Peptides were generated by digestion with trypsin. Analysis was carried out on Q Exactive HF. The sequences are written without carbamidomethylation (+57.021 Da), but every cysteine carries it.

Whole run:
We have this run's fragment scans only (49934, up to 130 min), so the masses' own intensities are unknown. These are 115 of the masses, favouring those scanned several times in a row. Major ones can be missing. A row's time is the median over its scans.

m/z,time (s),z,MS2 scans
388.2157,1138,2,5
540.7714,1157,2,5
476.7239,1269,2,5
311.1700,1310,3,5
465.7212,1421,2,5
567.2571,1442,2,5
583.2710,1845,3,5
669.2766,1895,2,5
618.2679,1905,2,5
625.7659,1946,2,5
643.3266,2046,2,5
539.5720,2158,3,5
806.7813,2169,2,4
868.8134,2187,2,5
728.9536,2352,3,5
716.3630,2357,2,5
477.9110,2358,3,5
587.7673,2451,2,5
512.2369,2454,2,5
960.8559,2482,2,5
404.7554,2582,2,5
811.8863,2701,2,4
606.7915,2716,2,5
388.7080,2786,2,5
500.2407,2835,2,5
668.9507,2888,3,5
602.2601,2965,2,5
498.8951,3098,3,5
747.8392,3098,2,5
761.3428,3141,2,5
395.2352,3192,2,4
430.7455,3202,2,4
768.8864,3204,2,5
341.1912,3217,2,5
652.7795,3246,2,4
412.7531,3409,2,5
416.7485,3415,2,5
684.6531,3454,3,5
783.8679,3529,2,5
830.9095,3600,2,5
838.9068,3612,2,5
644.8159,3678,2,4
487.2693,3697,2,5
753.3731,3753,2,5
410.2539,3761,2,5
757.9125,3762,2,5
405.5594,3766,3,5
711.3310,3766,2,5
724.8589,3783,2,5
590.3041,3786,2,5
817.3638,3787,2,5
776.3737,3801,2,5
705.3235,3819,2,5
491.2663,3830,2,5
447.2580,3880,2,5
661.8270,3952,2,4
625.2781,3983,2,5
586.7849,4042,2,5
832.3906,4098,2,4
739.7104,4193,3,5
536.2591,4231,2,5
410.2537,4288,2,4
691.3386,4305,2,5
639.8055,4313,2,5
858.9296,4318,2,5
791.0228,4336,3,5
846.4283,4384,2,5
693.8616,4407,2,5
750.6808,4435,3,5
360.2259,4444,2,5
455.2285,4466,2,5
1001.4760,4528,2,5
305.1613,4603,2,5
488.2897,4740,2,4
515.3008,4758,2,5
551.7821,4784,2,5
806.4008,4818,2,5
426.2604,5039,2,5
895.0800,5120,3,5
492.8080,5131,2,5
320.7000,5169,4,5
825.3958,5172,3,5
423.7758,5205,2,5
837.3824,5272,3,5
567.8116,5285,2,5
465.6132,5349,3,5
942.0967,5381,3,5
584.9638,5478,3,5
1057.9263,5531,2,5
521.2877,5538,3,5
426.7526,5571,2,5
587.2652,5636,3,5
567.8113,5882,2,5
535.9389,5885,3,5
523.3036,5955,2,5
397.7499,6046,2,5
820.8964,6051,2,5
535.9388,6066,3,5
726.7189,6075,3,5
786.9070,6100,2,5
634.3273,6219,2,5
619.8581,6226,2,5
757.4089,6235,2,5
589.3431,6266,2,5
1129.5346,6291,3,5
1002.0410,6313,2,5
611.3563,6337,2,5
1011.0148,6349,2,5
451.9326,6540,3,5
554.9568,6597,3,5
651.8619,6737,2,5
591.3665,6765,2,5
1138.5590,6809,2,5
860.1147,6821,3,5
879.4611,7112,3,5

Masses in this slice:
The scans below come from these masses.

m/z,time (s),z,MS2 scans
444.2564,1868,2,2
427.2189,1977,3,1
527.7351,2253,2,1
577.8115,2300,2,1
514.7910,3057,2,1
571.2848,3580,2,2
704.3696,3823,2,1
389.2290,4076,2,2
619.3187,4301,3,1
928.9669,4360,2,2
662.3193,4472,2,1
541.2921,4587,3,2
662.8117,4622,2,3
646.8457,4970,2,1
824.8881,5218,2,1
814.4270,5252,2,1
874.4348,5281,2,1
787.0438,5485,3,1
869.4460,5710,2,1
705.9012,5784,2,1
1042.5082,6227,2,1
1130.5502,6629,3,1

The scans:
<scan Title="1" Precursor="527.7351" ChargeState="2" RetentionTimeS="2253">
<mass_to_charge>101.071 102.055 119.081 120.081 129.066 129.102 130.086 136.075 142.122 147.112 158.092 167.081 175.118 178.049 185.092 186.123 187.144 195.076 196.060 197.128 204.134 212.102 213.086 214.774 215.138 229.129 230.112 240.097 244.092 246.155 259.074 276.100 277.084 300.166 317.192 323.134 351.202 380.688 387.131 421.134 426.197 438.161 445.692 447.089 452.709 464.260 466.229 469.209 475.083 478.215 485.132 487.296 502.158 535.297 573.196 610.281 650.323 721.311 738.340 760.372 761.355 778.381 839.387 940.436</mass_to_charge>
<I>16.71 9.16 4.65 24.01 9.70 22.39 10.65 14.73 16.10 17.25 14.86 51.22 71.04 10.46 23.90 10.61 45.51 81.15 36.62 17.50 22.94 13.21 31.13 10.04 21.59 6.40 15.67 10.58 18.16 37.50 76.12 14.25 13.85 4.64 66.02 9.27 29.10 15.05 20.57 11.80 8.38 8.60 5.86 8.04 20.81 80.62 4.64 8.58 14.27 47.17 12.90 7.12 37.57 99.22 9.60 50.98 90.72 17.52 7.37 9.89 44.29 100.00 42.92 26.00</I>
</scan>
Top hit: EM(+15.99)QDAFAAR
Estimated probability: 0.99
Fragment ions:
m/z 778.38: y7
m/z 535.30: y5
m/z 650.32: y6
m/z 464.26: y4
m/z 259.07: b2-H2O
m/z 175.12: y1
m/z 317.19: y3
m/z 761.36: y7-NH3
m/z 502.16: b4-H2O
m/z 246.16: y2
m/z 213.09: b2-CH4SO
m/z 120.08: F immonium
m/z 387.13: b3-H2O
m/z 244.09: int. QD
m/z 101.07: Q immonium
m/z 380.69: y7-H2O(2+)
m/z 158.09: y1-NH3
m/z 276.10: int. M(+15.99)Q
m/z 277.08: b2
m/z 760.37: y7-H2O
m/z 573.20: b5-H2O
m/z 102.06: a1
m/z 229.13: y2-NH3
m/z 300.17: y3-NH3

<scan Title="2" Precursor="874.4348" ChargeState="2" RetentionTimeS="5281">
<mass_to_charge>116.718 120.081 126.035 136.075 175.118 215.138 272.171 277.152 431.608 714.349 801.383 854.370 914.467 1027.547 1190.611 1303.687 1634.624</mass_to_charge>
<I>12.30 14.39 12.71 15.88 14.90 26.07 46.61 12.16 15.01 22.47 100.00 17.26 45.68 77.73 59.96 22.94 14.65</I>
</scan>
Top hit: DGGSQLYLLSAQGGEPR
Estimated probability: 0.99
Fragment ions:
m/z 801.38: y8
m/z 1027.55: y10
m/z 1190.61: y11
m/z 272.17: y2
m/z 914.47: y9
m/z 1303.69: y12
m/z 714.35: y7
m/z 136.08: Y immonium
m/z 175.12: y1
m/z 277.15: int. LY

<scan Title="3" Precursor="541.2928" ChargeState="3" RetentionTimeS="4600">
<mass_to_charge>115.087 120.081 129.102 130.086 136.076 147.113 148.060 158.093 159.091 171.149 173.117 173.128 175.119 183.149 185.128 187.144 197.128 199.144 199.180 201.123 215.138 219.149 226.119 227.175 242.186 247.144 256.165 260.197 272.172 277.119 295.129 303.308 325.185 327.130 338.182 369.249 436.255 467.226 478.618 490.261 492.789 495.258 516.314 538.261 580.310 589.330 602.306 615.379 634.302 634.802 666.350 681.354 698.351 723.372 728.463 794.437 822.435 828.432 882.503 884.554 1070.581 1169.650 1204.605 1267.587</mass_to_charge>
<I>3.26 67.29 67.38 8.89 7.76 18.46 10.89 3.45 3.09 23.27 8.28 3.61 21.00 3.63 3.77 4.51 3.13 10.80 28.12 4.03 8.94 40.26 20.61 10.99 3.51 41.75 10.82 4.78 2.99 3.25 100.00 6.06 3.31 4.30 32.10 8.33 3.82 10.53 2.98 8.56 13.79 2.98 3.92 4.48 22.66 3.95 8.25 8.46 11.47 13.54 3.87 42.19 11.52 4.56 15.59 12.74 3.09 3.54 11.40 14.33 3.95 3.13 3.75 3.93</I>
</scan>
Top hit: ILKPNDM(+15.99)ITLEYR
Estimated probability: 0.99
Fragment ions:
m/z 681.35: y5
m/z 338.18: y2
m/z 199.18: a2
m/z 580.31: y4
m/z 175.12: y1
m/z 634.80: y10(2+) 13C
m/z 794.44: y6
m/z 698.35: y11(2+)
m/z 634.30: y10(2+)
m/z 227.18: b2
m/z 467.23: y3
m/z 602.31: y10-CH4SO(2+)
m/z 136.08: Y immonium
m/z 327.13: int. PND
m/z 1267.59: y10
m/z 666.35: y11-CH4SO(2+)
m/z 828.43: b7
m/z 158.09: y1-NH3

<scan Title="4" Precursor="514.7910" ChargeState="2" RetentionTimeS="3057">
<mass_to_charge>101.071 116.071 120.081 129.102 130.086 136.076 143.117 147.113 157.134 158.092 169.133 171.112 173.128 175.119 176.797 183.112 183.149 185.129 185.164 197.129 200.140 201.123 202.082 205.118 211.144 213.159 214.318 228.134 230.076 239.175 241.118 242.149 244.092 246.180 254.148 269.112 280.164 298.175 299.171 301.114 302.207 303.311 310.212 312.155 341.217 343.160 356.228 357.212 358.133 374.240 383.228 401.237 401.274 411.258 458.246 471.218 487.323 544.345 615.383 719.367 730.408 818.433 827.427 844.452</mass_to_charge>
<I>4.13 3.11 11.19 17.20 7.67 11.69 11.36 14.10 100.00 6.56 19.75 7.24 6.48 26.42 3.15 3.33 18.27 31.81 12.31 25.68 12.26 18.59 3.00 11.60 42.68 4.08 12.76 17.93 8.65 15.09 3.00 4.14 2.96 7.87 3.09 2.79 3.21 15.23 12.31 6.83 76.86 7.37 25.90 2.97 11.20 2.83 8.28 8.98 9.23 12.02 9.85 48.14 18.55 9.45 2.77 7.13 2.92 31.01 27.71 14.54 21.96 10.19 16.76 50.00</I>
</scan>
Top hit: LANADGIGAVK
Estimated probability: 0.75
Fragment ions:
m/z 157.13: a2
m/z 844.45: y9
m/z 185.13: b2
m/z 544.35: y6
m/z 730.41: y8
m/z 228.13: int. GIG
m/z 129.10: y1-H2O
m/z 827.43: y9-NH3
m/z 147.11: y1
m/z 299.17: b3
m/z 374.24: y4
m/z 341.22: int. IGAV
m/z 358.13: int. NADG
m/z 357.21: y4-NH3
m/z 356.23: y4-H2O
m/z 246.18: y2
m/z 130.09: y1-NH3
m/z 301.11: int. NAD
m/z 242.15: int. IGA
m/z 244.09: int. ADG
m/z 487.32: y5
m/z 343.16: int. DGIG
m/z 458.25: y10(2+)

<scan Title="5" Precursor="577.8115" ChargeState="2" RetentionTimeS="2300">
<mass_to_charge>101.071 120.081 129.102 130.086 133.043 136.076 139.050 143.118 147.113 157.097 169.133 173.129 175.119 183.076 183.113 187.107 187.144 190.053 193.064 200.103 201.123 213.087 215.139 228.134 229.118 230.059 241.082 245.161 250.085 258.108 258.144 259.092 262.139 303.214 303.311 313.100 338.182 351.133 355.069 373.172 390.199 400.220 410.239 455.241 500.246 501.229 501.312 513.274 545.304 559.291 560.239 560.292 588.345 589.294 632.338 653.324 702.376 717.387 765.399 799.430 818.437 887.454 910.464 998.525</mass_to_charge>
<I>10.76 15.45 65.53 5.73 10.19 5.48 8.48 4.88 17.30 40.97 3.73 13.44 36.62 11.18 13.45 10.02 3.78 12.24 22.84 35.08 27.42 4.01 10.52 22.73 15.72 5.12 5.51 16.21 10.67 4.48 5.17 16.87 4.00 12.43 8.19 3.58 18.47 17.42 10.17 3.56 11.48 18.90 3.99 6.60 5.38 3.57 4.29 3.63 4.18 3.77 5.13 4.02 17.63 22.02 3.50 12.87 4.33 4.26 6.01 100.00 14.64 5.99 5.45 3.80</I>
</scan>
Top hit: GVAQPLAQQDK
Estimated probability: 0.99
Fragment ions:
m/z 799.43: y7
m/z 129.10: a2
m/z 157.10: b2
m/z 200.10: int. AQ
m/z 228.13: b3
m/z 589.29: y5
m/z 400.22: y7(2+)
m/z 338.18: b4-H2O
m/z 147.11: y1
m/z 653.32: int. PLAQQD
m/z 390.20: y3
m/z 101.07: Q immonium
m/z 455.24: y8-H2O(2+)
m/z 130.09: y1-NH3
m/z 910.46: y8-NH3
m/z 500.25: y4-H2O
m/z 702.38: y6
m/z 262.14: y2
m/z 410.24: int. AQPL
m/z 998.53: y9
m/z 501.23: y4-NH3
m/z 373.17: y3-NH3

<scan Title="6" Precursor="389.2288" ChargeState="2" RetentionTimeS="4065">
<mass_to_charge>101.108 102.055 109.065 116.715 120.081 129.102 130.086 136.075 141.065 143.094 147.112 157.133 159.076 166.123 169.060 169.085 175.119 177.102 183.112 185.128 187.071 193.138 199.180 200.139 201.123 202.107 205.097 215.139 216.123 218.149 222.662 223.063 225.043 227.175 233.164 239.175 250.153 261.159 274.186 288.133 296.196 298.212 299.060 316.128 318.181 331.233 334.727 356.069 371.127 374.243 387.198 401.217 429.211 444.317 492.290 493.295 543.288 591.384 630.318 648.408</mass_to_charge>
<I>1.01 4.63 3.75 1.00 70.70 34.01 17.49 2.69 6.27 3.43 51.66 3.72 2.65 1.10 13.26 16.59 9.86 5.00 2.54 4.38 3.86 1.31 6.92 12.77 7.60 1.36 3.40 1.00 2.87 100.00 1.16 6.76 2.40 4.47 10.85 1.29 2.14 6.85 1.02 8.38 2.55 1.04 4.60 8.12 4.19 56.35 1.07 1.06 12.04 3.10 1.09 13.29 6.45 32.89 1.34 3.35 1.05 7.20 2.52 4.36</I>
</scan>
Top hit: EGFLIAK
Estimated probability: 0.99
Fragment ions:
m/z 218.15: y2
m/z 120.08: F immonium
m/z 331.23: y3
m/z 147.11: y1
m/z 129.10: y1-H2O
m/z 444.32: y4
m/z 130.09: y1-NH3
m/z 169.06: b2-H2O
m/z 200.14: y2-H2O
m/z 233.16: int. FL-CO
m/z 316.13: b3-H2O
m/z 201.12: y2-NH3
m/z 591.38: y5
m/z 199.18: int. LI-CO
m/z 261.16: int. FL
m/z 429.21: b4-H2O
m/z 177.10: int. GF-CO
m/z 102.06: a1
m/z 227.18: int. LI
m/z 185.13: int. IA
m/z 648.41: y6
m/z 318.18: int. GFL
m/z 187.07: b2
m/z 157.13: int. IA-CO
m/z 205.10: int. GF
m/z 374.24: int. FLI
m/z 159.08: a2
m/z 296.20: y5(2+)
m/z 222.66: y4(2+)
m/z 298.21: int. LIA
m/z 101.11: K immonium

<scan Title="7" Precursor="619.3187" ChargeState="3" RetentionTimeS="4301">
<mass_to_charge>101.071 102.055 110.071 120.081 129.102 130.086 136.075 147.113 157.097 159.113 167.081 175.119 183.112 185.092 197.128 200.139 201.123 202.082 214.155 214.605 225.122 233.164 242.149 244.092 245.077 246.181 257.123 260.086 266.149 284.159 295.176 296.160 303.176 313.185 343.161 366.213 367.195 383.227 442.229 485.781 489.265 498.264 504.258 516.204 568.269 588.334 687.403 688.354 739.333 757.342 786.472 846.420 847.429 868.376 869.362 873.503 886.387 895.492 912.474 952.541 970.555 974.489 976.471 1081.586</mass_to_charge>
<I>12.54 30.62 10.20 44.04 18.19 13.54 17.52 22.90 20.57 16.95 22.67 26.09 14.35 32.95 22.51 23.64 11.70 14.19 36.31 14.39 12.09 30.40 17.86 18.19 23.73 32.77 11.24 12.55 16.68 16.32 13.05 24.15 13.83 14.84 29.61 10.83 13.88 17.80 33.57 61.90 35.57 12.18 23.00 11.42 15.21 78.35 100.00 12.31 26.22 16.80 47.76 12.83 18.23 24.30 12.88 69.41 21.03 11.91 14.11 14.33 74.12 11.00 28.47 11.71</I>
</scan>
Top hit: QIAANSGDEPSVVVNEVK
Estimated probability: 0.99
Fragment ions:
m/z 687.40: y6
m/z 588.33: y5
m/z 970.56: y9
m/z 873.50: y8
m/z 485.78: y9(2+)
m/z 786.47: y7
m/z 214.16: a2
m/z 489.27: y4
m/z 442.23: int. VVNE
m/z 185.09: int. PS
m/z 246.18: y2
m/z 102.06: E immonium
m/z 343.16: int. VNE
m/z 739.33: b8-H2O
m/z 868.38: b9-H2O
m/z 296.16: b3-NH3
m/z 245.08: int. DE
m/z 147.11: y1
m/z 167.08: int. PS-H2O
m/z 886.39: b9
m/z 157.10: int. PS-CO
m/z 129.10: y1-H2O
m/z 244.09: int. NE
m/z 242.15: b2
m/z 383.23: int. PSVV
m/z 757.34: b8
m/z 266.15: int. PSV-H2O
m/z 284.16: int. PSV
m/z 568.27: b6-NH3
m/z 313.19: b3
m/z 952.54: y9-H2O
m/z 202.08: int. NS
m/z 367.20: b4-NH3
m/z 130.09: y1-NH3
m/z 295.18: b3-H2O
m/z 869.36: b9-NH3
m/z 260.09: int. SGD
m/z 101.07: a1
m/z 498.26: b5
m/z 225.12: b2-NH3
m/z 1081.59: y10-H2O
m/z 257.12: int. AAN
m/z 366.21: b4-H2O

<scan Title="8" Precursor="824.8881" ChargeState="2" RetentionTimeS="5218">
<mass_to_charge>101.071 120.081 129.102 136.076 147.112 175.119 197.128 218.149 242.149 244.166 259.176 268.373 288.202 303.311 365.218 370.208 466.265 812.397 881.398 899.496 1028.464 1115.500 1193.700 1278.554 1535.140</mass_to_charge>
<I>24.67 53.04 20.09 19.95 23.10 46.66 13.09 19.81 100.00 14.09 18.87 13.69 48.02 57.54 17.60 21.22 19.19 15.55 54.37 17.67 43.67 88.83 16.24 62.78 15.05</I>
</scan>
Top hit: AGLQYSFDEGNTFAK at M+1
Estimated probability: 0.99
Fragment ions:
m/z 242.15: b3
m/z 1115.50: y10
m/z 1278.55: y11
m/z 881.40: y8
m/z 120.08: F immonium
m/z 1028.46: y9
m/z 101.07: a2
m/z 147.11: y1
m/z 370.21: b4
m/z 129.10: y1-H2O
m/z 136.08: Y immonium
m/z 218.15: y2
m/z 466.27: y4
m/z 365.22: y3

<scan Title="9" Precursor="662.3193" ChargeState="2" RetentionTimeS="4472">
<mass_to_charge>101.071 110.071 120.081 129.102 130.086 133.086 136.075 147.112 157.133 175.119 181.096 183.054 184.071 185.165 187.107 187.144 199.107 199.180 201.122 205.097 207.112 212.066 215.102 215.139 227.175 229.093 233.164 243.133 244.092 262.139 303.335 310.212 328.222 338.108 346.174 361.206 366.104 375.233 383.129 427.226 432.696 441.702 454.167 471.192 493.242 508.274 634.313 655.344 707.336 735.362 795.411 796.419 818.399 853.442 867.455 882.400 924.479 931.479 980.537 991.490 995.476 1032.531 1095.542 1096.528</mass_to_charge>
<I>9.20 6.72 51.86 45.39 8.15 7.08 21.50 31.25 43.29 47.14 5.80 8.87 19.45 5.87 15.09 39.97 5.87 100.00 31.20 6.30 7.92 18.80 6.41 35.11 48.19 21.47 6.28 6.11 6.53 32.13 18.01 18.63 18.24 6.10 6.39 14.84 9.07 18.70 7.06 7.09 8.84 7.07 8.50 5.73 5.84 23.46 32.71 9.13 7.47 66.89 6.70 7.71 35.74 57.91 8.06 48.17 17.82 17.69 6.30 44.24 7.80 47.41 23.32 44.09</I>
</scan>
Top hit: NNGNAPTFFVDK
Estimated probability: 0.99
Fragment ions:
m/z 853.44: y7
m/z 120.08: F immonium
m/z 129.10: y1-H2O
m/z 262.14: y2
m/z 147.11: y1
m/z 508.27: y4
m/z 1095.54: y10
m/z 229.09: b2
m/z 212.07: b2-NH3
m/z 924.48: y8
m/z 361.21: y3
m/z 655.34: y5
m/z 454.17: b5-NH3
m/z 130.09: y1-NH3
m/z 707.34: int. PTFFVD
m/z 427.23: y7(2+)
m/z 383.13: b4-NH3
m/z 346.17: int. PTF
m/z 493.24: int. PTFF
m/z 471.19: b5

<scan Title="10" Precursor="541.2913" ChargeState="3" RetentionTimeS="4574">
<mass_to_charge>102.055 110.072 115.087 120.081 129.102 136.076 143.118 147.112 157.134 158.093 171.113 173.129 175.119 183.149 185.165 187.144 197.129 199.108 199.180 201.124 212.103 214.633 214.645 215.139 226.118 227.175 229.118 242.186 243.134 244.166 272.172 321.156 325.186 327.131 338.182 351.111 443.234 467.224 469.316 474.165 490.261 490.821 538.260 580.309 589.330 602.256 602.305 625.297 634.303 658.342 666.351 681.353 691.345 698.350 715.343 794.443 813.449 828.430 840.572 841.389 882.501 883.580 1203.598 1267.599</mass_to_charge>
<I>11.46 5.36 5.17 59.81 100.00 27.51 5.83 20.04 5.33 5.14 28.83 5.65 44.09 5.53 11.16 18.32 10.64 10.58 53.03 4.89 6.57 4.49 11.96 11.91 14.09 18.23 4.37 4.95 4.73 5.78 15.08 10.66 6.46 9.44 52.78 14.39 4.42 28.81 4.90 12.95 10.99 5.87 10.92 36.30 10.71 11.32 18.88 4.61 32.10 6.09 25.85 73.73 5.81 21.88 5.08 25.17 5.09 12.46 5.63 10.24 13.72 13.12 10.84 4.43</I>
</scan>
The same precursor as scan 3 and at about the same time. Recurring here: scan 3's y2, y3, y4, y5, y6, y10, y10(2+) and y11(2+).
Top hit: ILKPNDM(+15.99)ITLEYR
Estimated probability: 0.99
Fragment ions:
m/z 681.35: y5
m/z 199.18: a2
m/z 338.18: y2
m/z 175.12: y1
m/z 580.31: y4
m/z 634.30: y10(2+)
m/z 467.22: y3
m/z 136.08: Y immonium
m/z 666.35: y11-CH4SO(2+)
m/z 794.44: y6
m/z 698.35: y11(2+)
m/z 602.31: y10-CH4SO(2+)
m/z 187.14: int. IT-CO
m/z 227.18: b2
m/z 474.17: int. PNDM(+15.99)
m/z 828.43: b7
m/z 215.14: int. IT
m/z 102.06: E immonium
m/z 1203.60: y10-CH4SO
m/z 321.16: y2-NH3
m/z 197.13: int. IT-H2O
m/z 327.13: int. PND
m/z 212.10: int. PN
m/z 158.09: y1-NH3
m/z 242.19: int. LK
m/z 243.13: int. LE
m/z 625.30: y10-H2O(2+)
m/z 1267.60: y10

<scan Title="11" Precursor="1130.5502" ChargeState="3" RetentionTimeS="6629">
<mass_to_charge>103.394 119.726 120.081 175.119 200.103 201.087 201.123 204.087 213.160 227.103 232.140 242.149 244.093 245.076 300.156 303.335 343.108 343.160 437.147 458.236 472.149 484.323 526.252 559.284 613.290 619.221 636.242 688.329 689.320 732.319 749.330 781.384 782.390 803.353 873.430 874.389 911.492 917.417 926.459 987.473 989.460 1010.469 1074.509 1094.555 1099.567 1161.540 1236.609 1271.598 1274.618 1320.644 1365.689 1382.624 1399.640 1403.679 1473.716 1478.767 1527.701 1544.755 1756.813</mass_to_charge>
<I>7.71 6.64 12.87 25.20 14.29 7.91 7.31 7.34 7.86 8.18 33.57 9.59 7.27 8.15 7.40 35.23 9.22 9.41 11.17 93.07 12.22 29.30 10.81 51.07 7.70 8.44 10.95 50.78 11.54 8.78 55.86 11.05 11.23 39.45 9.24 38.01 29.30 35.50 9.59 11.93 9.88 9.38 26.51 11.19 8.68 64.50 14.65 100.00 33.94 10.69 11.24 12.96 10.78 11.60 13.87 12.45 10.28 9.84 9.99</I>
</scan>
Top hit: QACEFLPAPGTSAAQLAEAAQLSSLADETPEGR at M+3
Estimated probability: 0.99
Fragment ions:
m/z 458.24: y4
m/z 1161.54: y11
m/z 749.33: b6
m/z 559.28: y5
m/z 688.33: y6
m/z 803.35: y7
m/z 874.39: y8
m/z 917.42: b8
m/z 1274.62: y12
m/z 232.14: y2
m/z 1074.51: y10
m/z 175.12: y1
m/z 200.10: b2
m/z 1473.72: y14
m/z 120.08: F immonium
m/z 472.15: b4-NH3
m/z 987.47: y9
m/z 437.15: int. CEF
m/z 636.24: b5
m/z 1544.76: y15
m/z 242.15: int. QL
m/z 343.16: int. PGTS
m/z 343.11: b3-NH3
m/z 619.22: b5-NH3
m/z 227.10: int. PE
m/z 245.08: int. DE
m/z 201.09: int. AE
m/z 300.16: int. LAD
m/z 201.12: int. LS

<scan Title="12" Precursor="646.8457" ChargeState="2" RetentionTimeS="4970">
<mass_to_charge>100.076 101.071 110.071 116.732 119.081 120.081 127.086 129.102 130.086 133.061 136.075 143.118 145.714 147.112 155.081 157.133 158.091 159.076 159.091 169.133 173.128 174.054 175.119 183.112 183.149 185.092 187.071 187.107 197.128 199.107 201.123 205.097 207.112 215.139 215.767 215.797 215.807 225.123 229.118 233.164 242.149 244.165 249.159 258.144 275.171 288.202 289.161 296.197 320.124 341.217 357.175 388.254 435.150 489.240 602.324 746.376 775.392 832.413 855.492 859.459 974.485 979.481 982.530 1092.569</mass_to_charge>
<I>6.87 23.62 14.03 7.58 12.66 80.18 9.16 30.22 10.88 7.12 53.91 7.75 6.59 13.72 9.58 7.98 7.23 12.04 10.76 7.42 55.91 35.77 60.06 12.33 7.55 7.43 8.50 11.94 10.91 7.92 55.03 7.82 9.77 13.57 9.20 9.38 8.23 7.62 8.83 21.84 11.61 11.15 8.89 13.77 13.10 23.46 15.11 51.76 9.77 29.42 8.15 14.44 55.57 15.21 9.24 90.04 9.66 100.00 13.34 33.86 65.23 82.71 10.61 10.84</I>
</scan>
Top hit: LSIFGGSNEIQK
Estimated probability: 0.99
Fragment ions:
m/z 832.41: y8
m/z 979.48: y9
m/z 120.08: F immonium
m/z 173.13: a2
m/z 201.12: b2
m/z 296.20: b3-H2O
m/z 129.10: y1-H2O
m/z 101.07: Q immonium
m/z 388.25: y3
m/z 258.14: y2-NH3
m/z 147.11: y1
m/z 275.17: y2
m/z 183.11: b2-H2O
m/z 130.09: y1-NH3
m/z 1092.57: y10
m/z 775.39: y7
m/z 357.18: int. NEI

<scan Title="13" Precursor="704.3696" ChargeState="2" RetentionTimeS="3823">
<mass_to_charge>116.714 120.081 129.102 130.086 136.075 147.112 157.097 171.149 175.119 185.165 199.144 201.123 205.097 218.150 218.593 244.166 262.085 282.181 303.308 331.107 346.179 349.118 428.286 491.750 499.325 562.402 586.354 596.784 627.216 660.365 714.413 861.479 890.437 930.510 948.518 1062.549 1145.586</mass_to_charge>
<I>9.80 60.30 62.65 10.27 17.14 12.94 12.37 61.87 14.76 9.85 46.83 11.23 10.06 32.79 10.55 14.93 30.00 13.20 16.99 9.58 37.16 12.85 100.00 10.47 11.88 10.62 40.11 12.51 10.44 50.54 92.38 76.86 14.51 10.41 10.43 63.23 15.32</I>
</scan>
Top hit: VVM(+15.99)NSFGASAPLAK
Estimated probability: 0.99
Fragment ions:
m/z 428.29: y4
m/z 714.41: y8
m/z 861.48: y9
m/z 1062.55: y11
m/z 129.10: y1-H2O
m/z 171.15: a2
m/z 120.08: F immonium
m/z 199.14: b2
m/z 586.35: y6
m/z 346.18: b3
m/z 218.15: y2
m/z 262.09: int. M(+15.99)N
m/z 1145.59: y12-CH4SO
m/z 282.18: b3-CH4SO
m/z 147.11: y1
m/z 349.12: int. M(+15.99)NS
m/z 596.78: y12-NH3(2+)
m/z 499.33: y5
m/z 201.12: y2-NH3
m/z 948.52: y10
m/z 930.51: y10-H2O
m/z 130.09: y1-NH3
m/z 205.10: int. FG
m/z 331.11: int. M(+15.99)NS-H2O

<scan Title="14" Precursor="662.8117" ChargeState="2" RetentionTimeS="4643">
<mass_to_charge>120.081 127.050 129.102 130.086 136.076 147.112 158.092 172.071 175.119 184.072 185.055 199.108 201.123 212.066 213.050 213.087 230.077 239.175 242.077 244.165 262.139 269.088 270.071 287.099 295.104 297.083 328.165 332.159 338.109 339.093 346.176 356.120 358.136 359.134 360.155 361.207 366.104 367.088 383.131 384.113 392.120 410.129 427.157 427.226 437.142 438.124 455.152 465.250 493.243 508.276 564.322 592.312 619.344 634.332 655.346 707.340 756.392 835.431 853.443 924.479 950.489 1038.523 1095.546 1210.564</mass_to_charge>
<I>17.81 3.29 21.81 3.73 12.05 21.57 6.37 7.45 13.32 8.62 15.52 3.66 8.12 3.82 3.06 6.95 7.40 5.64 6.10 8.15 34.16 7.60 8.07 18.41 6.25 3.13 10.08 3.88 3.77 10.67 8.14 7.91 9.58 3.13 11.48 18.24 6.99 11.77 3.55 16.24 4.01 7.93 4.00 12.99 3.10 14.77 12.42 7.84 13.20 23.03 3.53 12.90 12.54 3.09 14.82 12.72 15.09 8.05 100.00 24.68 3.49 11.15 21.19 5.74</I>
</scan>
Against scan 9, this peptide measures about 0.98 Da heavier. Shared peaks include scan 9's y2, y3, y4, y5, y7, y7(2+), y8 and y10. Moved by the same mass: that scan's b2 to 230.08.
Top hit: NN(+0.98)GNAPTFFVDK
Estimated probability: 0.98
Fragment ions:
m/z 853.44: y7
m/z 262.14: y2
m/z 924.48: y8
m/z 508.28: y4
m/z 129.10: y1-H2O
m/z 147.11: y1
m/z 1095.55: y10
m/z 287.10: b3
m/z 361.21: y3
m/z 120.08: F immonium
m/z 384.11: b4-NH3
m/z 756.39: y6
m/z 655.35: y5
m/z 493.24: int. PTFF
m/z 427.23: y7(2+)
m/z 592.31: int. PTFFV
m/z 707.34: int. PTFFVD
m/z 455.15: b5-NH3
m/z 1038.52: y9
m/z 328.17: int. PTF-H2O
m/z 358.14: int. N(+0.98)GNA
m/z 346.18: int. PTF
m/z 270.07: b3-NH3
m/z 835.43: y7-H2O
m/z 269.09: b3-H2O
m/z 172.07: int. GN
m/z 230.08: b2
m/z 1210.56: y11
m/z 212.07: b2-H2O
m/z 130.09: y1-NH3
m/z 199.11: int. PT
m/z 383.13: b4-H2O
m/z 213.05: b2-NH3

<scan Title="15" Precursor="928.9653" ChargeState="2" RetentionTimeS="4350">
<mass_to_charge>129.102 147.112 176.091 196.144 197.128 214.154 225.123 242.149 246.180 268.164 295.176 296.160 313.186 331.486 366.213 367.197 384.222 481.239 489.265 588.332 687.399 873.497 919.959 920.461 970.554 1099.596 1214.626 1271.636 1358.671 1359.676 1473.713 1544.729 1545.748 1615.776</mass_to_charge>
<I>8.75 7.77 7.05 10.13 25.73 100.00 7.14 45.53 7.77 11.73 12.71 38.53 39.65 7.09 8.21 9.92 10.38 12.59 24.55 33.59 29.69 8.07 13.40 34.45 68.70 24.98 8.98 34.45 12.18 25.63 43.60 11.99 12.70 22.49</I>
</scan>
Relative to scan 7, this peptide measures about 0.98 Da heavier. The peaks in common include scan 7's b3, y1, y2, y4, y5, y6, y8 and y9.
Top hit: QIAAN(+0.98)SGDEPSVVVNEVK
Estimated probability: 0.98
Fragment ions:
m/z 214.15: a2
m/z 970.55: y9
m/z 242.15: b2
m/z 1473.71: y14
m/z 313.19: b3
m/z 296.16: b3-NH3
m/z 1271.64: y12
m/z 588.33: y5
m/z 687.40: y6
m/z 1099.60: y10
m/z 489.27: y4
m/z 1615.78: y16
m/z 919.96: p-H2O(2+)
m/z 295.18: b3-H2O
m/z 481.24: b5-H2O
m/z 1358.67: y13
m/z 1544.73: y15
m/z 384.22: b4
m/z 367.20: b4-NH3
m/z 1214.63: y11
m/z 129.10: y1-H2O
m/z 366.21: b4-H2O
m/z 873.50: y8
m/z 147.11: y1
m/z 246.18: y2
m/z 225.12: b2-NH3

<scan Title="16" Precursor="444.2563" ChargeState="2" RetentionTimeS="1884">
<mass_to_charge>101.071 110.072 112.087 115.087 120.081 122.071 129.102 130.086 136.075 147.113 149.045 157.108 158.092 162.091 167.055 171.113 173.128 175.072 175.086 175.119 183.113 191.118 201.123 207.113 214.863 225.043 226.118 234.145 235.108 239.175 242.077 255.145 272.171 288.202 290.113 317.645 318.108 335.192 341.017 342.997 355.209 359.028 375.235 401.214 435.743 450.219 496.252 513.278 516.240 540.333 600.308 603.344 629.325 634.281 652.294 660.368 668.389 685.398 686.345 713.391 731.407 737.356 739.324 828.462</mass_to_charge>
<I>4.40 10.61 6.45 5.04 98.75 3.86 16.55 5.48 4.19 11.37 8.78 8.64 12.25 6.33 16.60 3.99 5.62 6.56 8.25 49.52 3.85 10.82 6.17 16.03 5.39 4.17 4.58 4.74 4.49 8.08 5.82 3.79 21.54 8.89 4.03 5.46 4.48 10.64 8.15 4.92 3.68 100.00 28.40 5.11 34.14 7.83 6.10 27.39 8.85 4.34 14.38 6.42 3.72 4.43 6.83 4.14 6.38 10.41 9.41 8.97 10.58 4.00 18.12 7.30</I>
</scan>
Top hit: RAGLDSLR
Estimated probability: 0.50
Other contenders: RQVESLR - 0.45
The evidence is split between these peptides.
Fragment ions under the best match:
m/z 175.12: y1
m/z 435.74: p-NH3(2+)
m/z 375.24: y3
m/z 513.28: b5
m/z 600.31: b6
m/z 158.09: y1-NH3
m/z 191.12: b4-NH3(2+)
m/z 731.41: y7
m/z 685.40: a7
m/z 713.39: b7
m/z 288.20: y2
m/z 157.11: y1-H2O
m/z 112.09: R-NH3 immonium
m/z 603.34: y5
m/z 496.25: b5-NH3
m/z 660.37: y6

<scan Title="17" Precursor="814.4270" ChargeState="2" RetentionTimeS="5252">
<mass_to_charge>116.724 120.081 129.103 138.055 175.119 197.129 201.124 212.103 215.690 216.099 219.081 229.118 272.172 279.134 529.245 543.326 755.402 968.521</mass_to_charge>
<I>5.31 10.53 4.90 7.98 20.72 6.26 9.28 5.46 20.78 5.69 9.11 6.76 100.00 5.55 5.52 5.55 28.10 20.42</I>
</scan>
Top hit: AM(+15.99)LNTLNVGPTLDPR
Estimated probability: 0.90
Fragment ions:
m/z 272.17: y2
m/z 755.40: y7
m/z 175.12: y1
m/z 968.52: y9
m/z 201.12: int. LD-CO
m/z 219.08: b2
m/z 229.12: int. LD
m/z 216.10: int. NT
m/z 529.25: b5-H2O

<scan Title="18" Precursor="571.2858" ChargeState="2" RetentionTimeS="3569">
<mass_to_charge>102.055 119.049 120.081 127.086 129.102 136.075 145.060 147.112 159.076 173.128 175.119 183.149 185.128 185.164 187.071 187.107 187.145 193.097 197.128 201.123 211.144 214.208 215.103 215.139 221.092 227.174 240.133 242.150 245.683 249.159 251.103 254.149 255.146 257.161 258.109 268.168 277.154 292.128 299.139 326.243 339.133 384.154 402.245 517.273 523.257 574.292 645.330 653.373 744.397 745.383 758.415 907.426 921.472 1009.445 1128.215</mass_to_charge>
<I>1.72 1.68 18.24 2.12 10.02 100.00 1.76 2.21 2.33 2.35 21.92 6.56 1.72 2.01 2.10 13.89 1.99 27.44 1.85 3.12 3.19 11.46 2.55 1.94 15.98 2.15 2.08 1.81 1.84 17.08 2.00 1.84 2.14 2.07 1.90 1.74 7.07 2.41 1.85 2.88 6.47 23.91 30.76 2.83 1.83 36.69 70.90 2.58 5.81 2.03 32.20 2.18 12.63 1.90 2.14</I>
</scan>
Top hit: GYYLAGDGAVR
Estimated probability: 0.99
Fragment ions:
m/z 136.08: Y immonium
m/z 645.33: y7
m/z 574.29: y6
m/z 758.42: y8
m/z 402.25: y4
m/z 193.10: a2
m/z 384.15: b3
m/z 175.12: y1
m/z 249.16: int. YL-CO
m/z 221.09: b2
m/z 921.47: y9
m/z 277.15: int. YL
m/z 517.27: y5
m/z 257.16: y2-NH3
m/z 242.15: int. LAG
m/z 185.13: int. LA

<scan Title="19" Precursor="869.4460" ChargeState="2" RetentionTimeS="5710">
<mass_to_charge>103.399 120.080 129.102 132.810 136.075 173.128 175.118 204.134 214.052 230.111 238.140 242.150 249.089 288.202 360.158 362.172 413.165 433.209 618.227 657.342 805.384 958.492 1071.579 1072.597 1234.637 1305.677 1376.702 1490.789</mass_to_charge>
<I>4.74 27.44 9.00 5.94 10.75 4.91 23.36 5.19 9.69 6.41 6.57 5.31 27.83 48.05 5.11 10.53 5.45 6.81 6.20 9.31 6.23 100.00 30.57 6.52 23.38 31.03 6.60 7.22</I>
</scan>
Top hit: TM(+15.99)LAAYLPGNSTVDLR
Estimated probability: 0.99
Fragment ions:
m/z 958.49: y9
m/z 288.20: y2
m/z 1305.68: y12
m/z 1071.58: y10
m/z 249.09: b2
m/z 1234.64: y11
m/z 175.12: y1
m/z 136.08: Y immonium
m/z 362.17: b3
m/z 433.21: b4
m/z 1376.70: y13

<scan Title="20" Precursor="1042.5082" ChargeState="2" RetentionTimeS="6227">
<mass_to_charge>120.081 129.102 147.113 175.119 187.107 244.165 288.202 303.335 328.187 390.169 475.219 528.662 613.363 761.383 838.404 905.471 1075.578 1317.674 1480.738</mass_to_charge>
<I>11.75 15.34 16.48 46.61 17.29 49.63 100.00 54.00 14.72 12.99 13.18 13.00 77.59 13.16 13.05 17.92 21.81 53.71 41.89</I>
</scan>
Top hit: DVLM(+15.99)EYGGQGLYEPLDLR
Estimated probability: 0.99
Fragment ions:
m/z 288.20: y2
m/z 613.36: y5
m/z 1317.67: y12
m/z 175.12: y1
m/z 1480.74: y13
m/z 1075.58: y9
m/z 905.47: y7
m/z 187.11: a2
m/z 328.19: b3
m/z 475.22: b4
m/z 390.17: int. LM(+15.99)E

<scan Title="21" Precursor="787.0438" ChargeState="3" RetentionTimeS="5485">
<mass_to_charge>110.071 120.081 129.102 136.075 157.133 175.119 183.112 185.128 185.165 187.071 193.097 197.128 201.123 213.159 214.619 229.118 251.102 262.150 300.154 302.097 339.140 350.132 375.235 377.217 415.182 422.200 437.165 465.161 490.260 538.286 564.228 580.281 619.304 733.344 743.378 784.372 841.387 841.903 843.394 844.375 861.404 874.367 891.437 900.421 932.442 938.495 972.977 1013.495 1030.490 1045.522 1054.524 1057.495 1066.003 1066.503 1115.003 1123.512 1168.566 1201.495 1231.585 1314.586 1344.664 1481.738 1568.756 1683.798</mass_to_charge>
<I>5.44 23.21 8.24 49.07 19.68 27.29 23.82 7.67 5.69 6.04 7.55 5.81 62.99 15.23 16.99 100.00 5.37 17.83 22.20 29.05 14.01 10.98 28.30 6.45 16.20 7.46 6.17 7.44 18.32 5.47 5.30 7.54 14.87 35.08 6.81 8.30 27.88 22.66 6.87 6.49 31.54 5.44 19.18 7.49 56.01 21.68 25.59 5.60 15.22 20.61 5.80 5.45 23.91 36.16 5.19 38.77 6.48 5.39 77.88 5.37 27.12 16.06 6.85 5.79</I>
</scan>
Top hit: IDADYVNSHLGELAQNEDLSR
Estimated probability: 0.99
Fragment ions:
m/z 229.12: b2
m/z 1231.59: y11
m/z 201.12: a2
m/z 932.44: y8
m/z 136.08: Y immonium
m/z 1123.51: y20(2+)
m/z 1066.50: y19(2+) 13C
m/z 733.34: y6
m/z 861.40: y7
m/z 302.10: int. DAD
m/z 375.24: y3
m/z 175.12: y1
m/z 1344.66: y12
m/z 972.98: y17(2+)
m/z 1066.00: y19(2+)
m/z 841.90: y15(2+)
m/z 300.15: b3
m/z 1045.52: y9
m/z 157.13: int. LA-CO
m/z 891.44: y16(2+)
m/z 490.26: y4
m/z 262.15: y2
m/z 415.18: b4
m/z 1481.74: y13
m/z 1030.49: y18(2+)
m/z 619.30: y5
m/z 339.14: int. NSH
m/z 350.13: int. ADY
m/z 185.13: int. LA
m/z 422.20: y7-H2O(2+)
m/z 465.16: int. DADY
m/z 843.39: y7-H2O
m/z 1568.76: y14
m/z 844.38: y7-NH3
m/z 187.07: int. DA
m/z 1057.50: y19-NH3(2+)
m/z 110.07: H immonium
m/z 1314.59: b12
m/z 1115.00: y20-NH3(2+)

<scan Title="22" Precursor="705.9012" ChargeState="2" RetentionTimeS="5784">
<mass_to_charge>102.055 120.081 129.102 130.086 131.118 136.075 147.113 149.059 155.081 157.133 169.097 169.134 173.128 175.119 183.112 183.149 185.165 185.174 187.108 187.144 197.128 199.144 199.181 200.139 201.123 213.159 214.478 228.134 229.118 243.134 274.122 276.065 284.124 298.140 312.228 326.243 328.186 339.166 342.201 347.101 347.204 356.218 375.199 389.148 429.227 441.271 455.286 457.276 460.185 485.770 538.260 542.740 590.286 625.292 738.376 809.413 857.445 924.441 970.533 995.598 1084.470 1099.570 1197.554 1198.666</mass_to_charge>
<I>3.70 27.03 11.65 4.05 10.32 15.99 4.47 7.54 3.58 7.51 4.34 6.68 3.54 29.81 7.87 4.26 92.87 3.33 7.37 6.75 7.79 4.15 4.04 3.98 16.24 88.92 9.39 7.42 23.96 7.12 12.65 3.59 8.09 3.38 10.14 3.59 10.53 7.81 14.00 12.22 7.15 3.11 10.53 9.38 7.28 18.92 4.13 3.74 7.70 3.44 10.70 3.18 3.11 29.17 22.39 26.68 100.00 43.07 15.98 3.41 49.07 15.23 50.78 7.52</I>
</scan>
Top hit: IVVELPGIQDTAR
Estimated probability: 0.99
Fragment ions:
m/z 857.45: y8
m/z 185.17: a2
m/z 213.16: b2
m/z 175.12: y1
m/z 229.12: int. VE
m/z 441.27: b4
m/z 201.12: int. VE-CO
m/z 970.53: y9
m/z 1099.57: y10
m/z 342.20: int. VEL
m/z 328.19: int. VVE
m/z 312.23: b3
m/z 429.23: y8(2+)
m/z 347.20: y3
m/z 243.13: int. EL
m/z 199.14: int. VV
m/z 102.06: E immonium
m/z 155.08: int. PG
m/z 485.77: y9(2+)
m/z 590.29: y5

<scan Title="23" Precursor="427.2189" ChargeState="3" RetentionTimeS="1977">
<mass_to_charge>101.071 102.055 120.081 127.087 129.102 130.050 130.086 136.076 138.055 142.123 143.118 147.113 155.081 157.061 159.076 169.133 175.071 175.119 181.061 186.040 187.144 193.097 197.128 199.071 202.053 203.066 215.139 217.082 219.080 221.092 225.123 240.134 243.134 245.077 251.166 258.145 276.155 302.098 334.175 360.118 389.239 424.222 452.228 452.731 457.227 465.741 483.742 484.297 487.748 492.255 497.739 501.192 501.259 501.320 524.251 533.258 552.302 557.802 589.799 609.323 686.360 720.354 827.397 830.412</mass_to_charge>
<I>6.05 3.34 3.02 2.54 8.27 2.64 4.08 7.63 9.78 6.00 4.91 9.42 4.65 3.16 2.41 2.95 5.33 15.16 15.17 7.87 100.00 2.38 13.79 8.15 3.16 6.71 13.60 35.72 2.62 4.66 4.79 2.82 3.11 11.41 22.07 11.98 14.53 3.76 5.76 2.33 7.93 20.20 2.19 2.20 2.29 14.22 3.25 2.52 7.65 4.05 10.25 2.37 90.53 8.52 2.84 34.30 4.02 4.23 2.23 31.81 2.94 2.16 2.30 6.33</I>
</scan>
Top hit: TIAM(+15.99)GSSDGLRR
Estimated probability: 0.99
Fragment ions:
m/z 187.14: a2
m/z 501.26: y10-CH4SO(2+)
m/z 533.26: y10(2+)
m/z 251.17: y4(2+)
m/z 424.22: y8(2+)
m/z 175.12: y1
m/z 465.74: y9-CH4SO(2+)
m/z 197.13: b2-H2O
m/z 215.14: b2
m/z 497.74: y9(2+)
m/z 501.32: y4
m/z 830.41: y8-NH3
m/z 557.80: y11-CH4SO(2+)
m/z 686.36: y6-NH3
m/z 524.25: y10-H2O(2+)
m/z 484.30: y4-NH3
m/z 589.80: y11(2+)

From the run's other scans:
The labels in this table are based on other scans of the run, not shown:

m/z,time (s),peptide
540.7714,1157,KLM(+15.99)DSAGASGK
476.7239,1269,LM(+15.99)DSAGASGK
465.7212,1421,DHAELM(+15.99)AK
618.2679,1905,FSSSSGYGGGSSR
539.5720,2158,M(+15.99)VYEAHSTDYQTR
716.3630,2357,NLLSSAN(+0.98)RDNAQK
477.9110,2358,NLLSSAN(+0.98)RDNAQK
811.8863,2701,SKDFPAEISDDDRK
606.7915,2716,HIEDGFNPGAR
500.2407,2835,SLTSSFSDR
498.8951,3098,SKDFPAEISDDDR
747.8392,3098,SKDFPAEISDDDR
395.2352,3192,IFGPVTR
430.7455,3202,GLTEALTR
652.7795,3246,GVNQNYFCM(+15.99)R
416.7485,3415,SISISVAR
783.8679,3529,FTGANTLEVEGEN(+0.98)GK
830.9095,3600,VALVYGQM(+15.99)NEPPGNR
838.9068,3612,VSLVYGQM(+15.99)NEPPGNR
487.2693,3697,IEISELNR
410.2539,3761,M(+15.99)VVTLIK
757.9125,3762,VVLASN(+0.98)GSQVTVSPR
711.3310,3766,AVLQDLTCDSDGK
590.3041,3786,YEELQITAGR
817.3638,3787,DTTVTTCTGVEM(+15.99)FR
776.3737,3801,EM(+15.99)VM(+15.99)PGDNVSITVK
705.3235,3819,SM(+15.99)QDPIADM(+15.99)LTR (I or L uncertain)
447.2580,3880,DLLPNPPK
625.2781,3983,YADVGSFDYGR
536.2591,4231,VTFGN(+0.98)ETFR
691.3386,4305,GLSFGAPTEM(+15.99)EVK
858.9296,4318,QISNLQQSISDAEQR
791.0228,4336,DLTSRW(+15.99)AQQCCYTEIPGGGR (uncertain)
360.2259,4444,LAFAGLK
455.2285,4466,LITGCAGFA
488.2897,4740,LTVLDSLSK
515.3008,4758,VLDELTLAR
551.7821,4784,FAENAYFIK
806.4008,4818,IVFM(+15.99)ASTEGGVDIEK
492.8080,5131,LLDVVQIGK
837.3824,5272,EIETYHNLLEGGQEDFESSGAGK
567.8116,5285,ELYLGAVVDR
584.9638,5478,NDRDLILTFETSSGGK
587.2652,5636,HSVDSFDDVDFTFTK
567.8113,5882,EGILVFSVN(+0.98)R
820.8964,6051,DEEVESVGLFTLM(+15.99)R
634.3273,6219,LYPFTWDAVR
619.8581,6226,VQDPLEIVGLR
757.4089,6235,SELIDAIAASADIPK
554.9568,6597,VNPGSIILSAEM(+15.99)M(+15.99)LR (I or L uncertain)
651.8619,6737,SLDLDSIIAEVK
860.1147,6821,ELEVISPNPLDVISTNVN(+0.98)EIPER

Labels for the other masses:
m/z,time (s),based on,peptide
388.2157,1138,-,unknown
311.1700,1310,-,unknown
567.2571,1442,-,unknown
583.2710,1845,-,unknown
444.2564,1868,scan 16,RAGLDSLR (uncertain)
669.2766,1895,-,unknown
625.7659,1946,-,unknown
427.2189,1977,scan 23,TIAM(+15.99)GSSDGLRR
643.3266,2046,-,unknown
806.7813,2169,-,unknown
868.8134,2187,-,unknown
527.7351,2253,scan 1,EM(+15.99)QDAFAAR
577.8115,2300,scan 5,GVAQPLAQQDK
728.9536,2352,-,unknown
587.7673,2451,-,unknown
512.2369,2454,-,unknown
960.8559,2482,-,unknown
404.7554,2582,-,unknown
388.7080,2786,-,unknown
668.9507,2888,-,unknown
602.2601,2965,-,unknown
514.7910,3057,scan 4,LANADGIGAVK (uncertain)
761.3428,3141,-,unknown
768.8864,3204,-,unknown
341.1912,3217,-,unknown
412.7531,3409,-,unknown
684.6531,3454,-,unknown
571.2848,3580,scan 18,GYYLAGDGAVR
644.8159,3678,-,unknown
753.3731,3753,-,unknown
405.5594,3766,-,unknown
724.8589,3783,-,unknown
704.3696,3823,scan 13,VVM(+15.99)NSFGASAPLAK
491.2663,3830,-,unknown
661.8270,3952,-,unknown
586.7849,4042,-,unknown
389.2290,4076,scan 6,EGFLIAK
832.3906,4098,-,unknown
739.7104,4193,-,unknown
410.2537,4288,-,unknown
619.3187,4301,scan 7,QIAANSGDEPSVVVNEVK
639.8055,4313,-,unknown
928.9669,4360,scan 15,QIAAN(+0.98)SGDEPSVVVNEVK
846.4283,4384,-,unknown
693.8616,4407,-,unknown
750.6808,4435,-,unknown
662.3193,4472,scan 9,NNGNAPTFFVDK
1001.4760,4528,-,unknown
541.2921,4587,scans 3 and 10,ILKPNDM(+15.99)ITLEYR
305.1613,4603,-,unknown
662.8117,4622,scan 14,NN(+0.98)GNAPTFFVDK
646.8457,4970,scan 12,LSIFGGSNEIQK
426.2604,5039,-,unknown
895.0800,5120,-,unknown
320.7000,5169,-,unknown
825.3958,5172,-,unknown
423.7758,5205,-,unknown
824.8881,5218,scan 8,AGLQYSFDEGNTFAK at M+1
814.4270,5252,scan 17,AM(+15.99)LNTLNVGPTLDPR
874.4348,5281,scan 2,DGGSQLYLLSAQGGEPR
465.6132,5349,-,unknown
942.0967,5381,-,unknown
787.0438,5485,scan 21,IDADYVNSHLGELAQNEDLSR
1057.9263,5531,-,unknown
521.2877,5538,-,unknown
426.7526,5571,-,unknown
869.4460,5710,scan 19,TM(+15.99)LAAYLPGNSTVDLR
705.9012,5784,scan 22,IVVELPGIQDTAR
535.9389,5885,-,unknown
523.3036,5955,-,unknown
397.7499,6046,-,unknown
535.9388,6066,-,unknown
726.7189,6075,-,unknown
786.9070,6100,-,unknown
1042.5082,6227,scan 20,DVLM(+15.99)EYGGQGLYEPLDLR
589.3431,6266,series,"probably an ethoxylated polymer, in a series 44.026 Da apart in neutral mass"
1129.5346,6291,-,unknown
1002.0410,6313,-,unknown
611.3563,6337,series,"probably an ethoxylated polymer, in a series 44.026 Da apart in neutral mass"
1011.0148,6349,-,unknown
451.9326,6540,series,"probably an ethoxylated polymer, in a series 44.026 Da apart in neutral mass"
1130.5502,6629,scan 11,QACEFLPAPGTSAAQLAEAAQLSSLADETPEGR at M+3
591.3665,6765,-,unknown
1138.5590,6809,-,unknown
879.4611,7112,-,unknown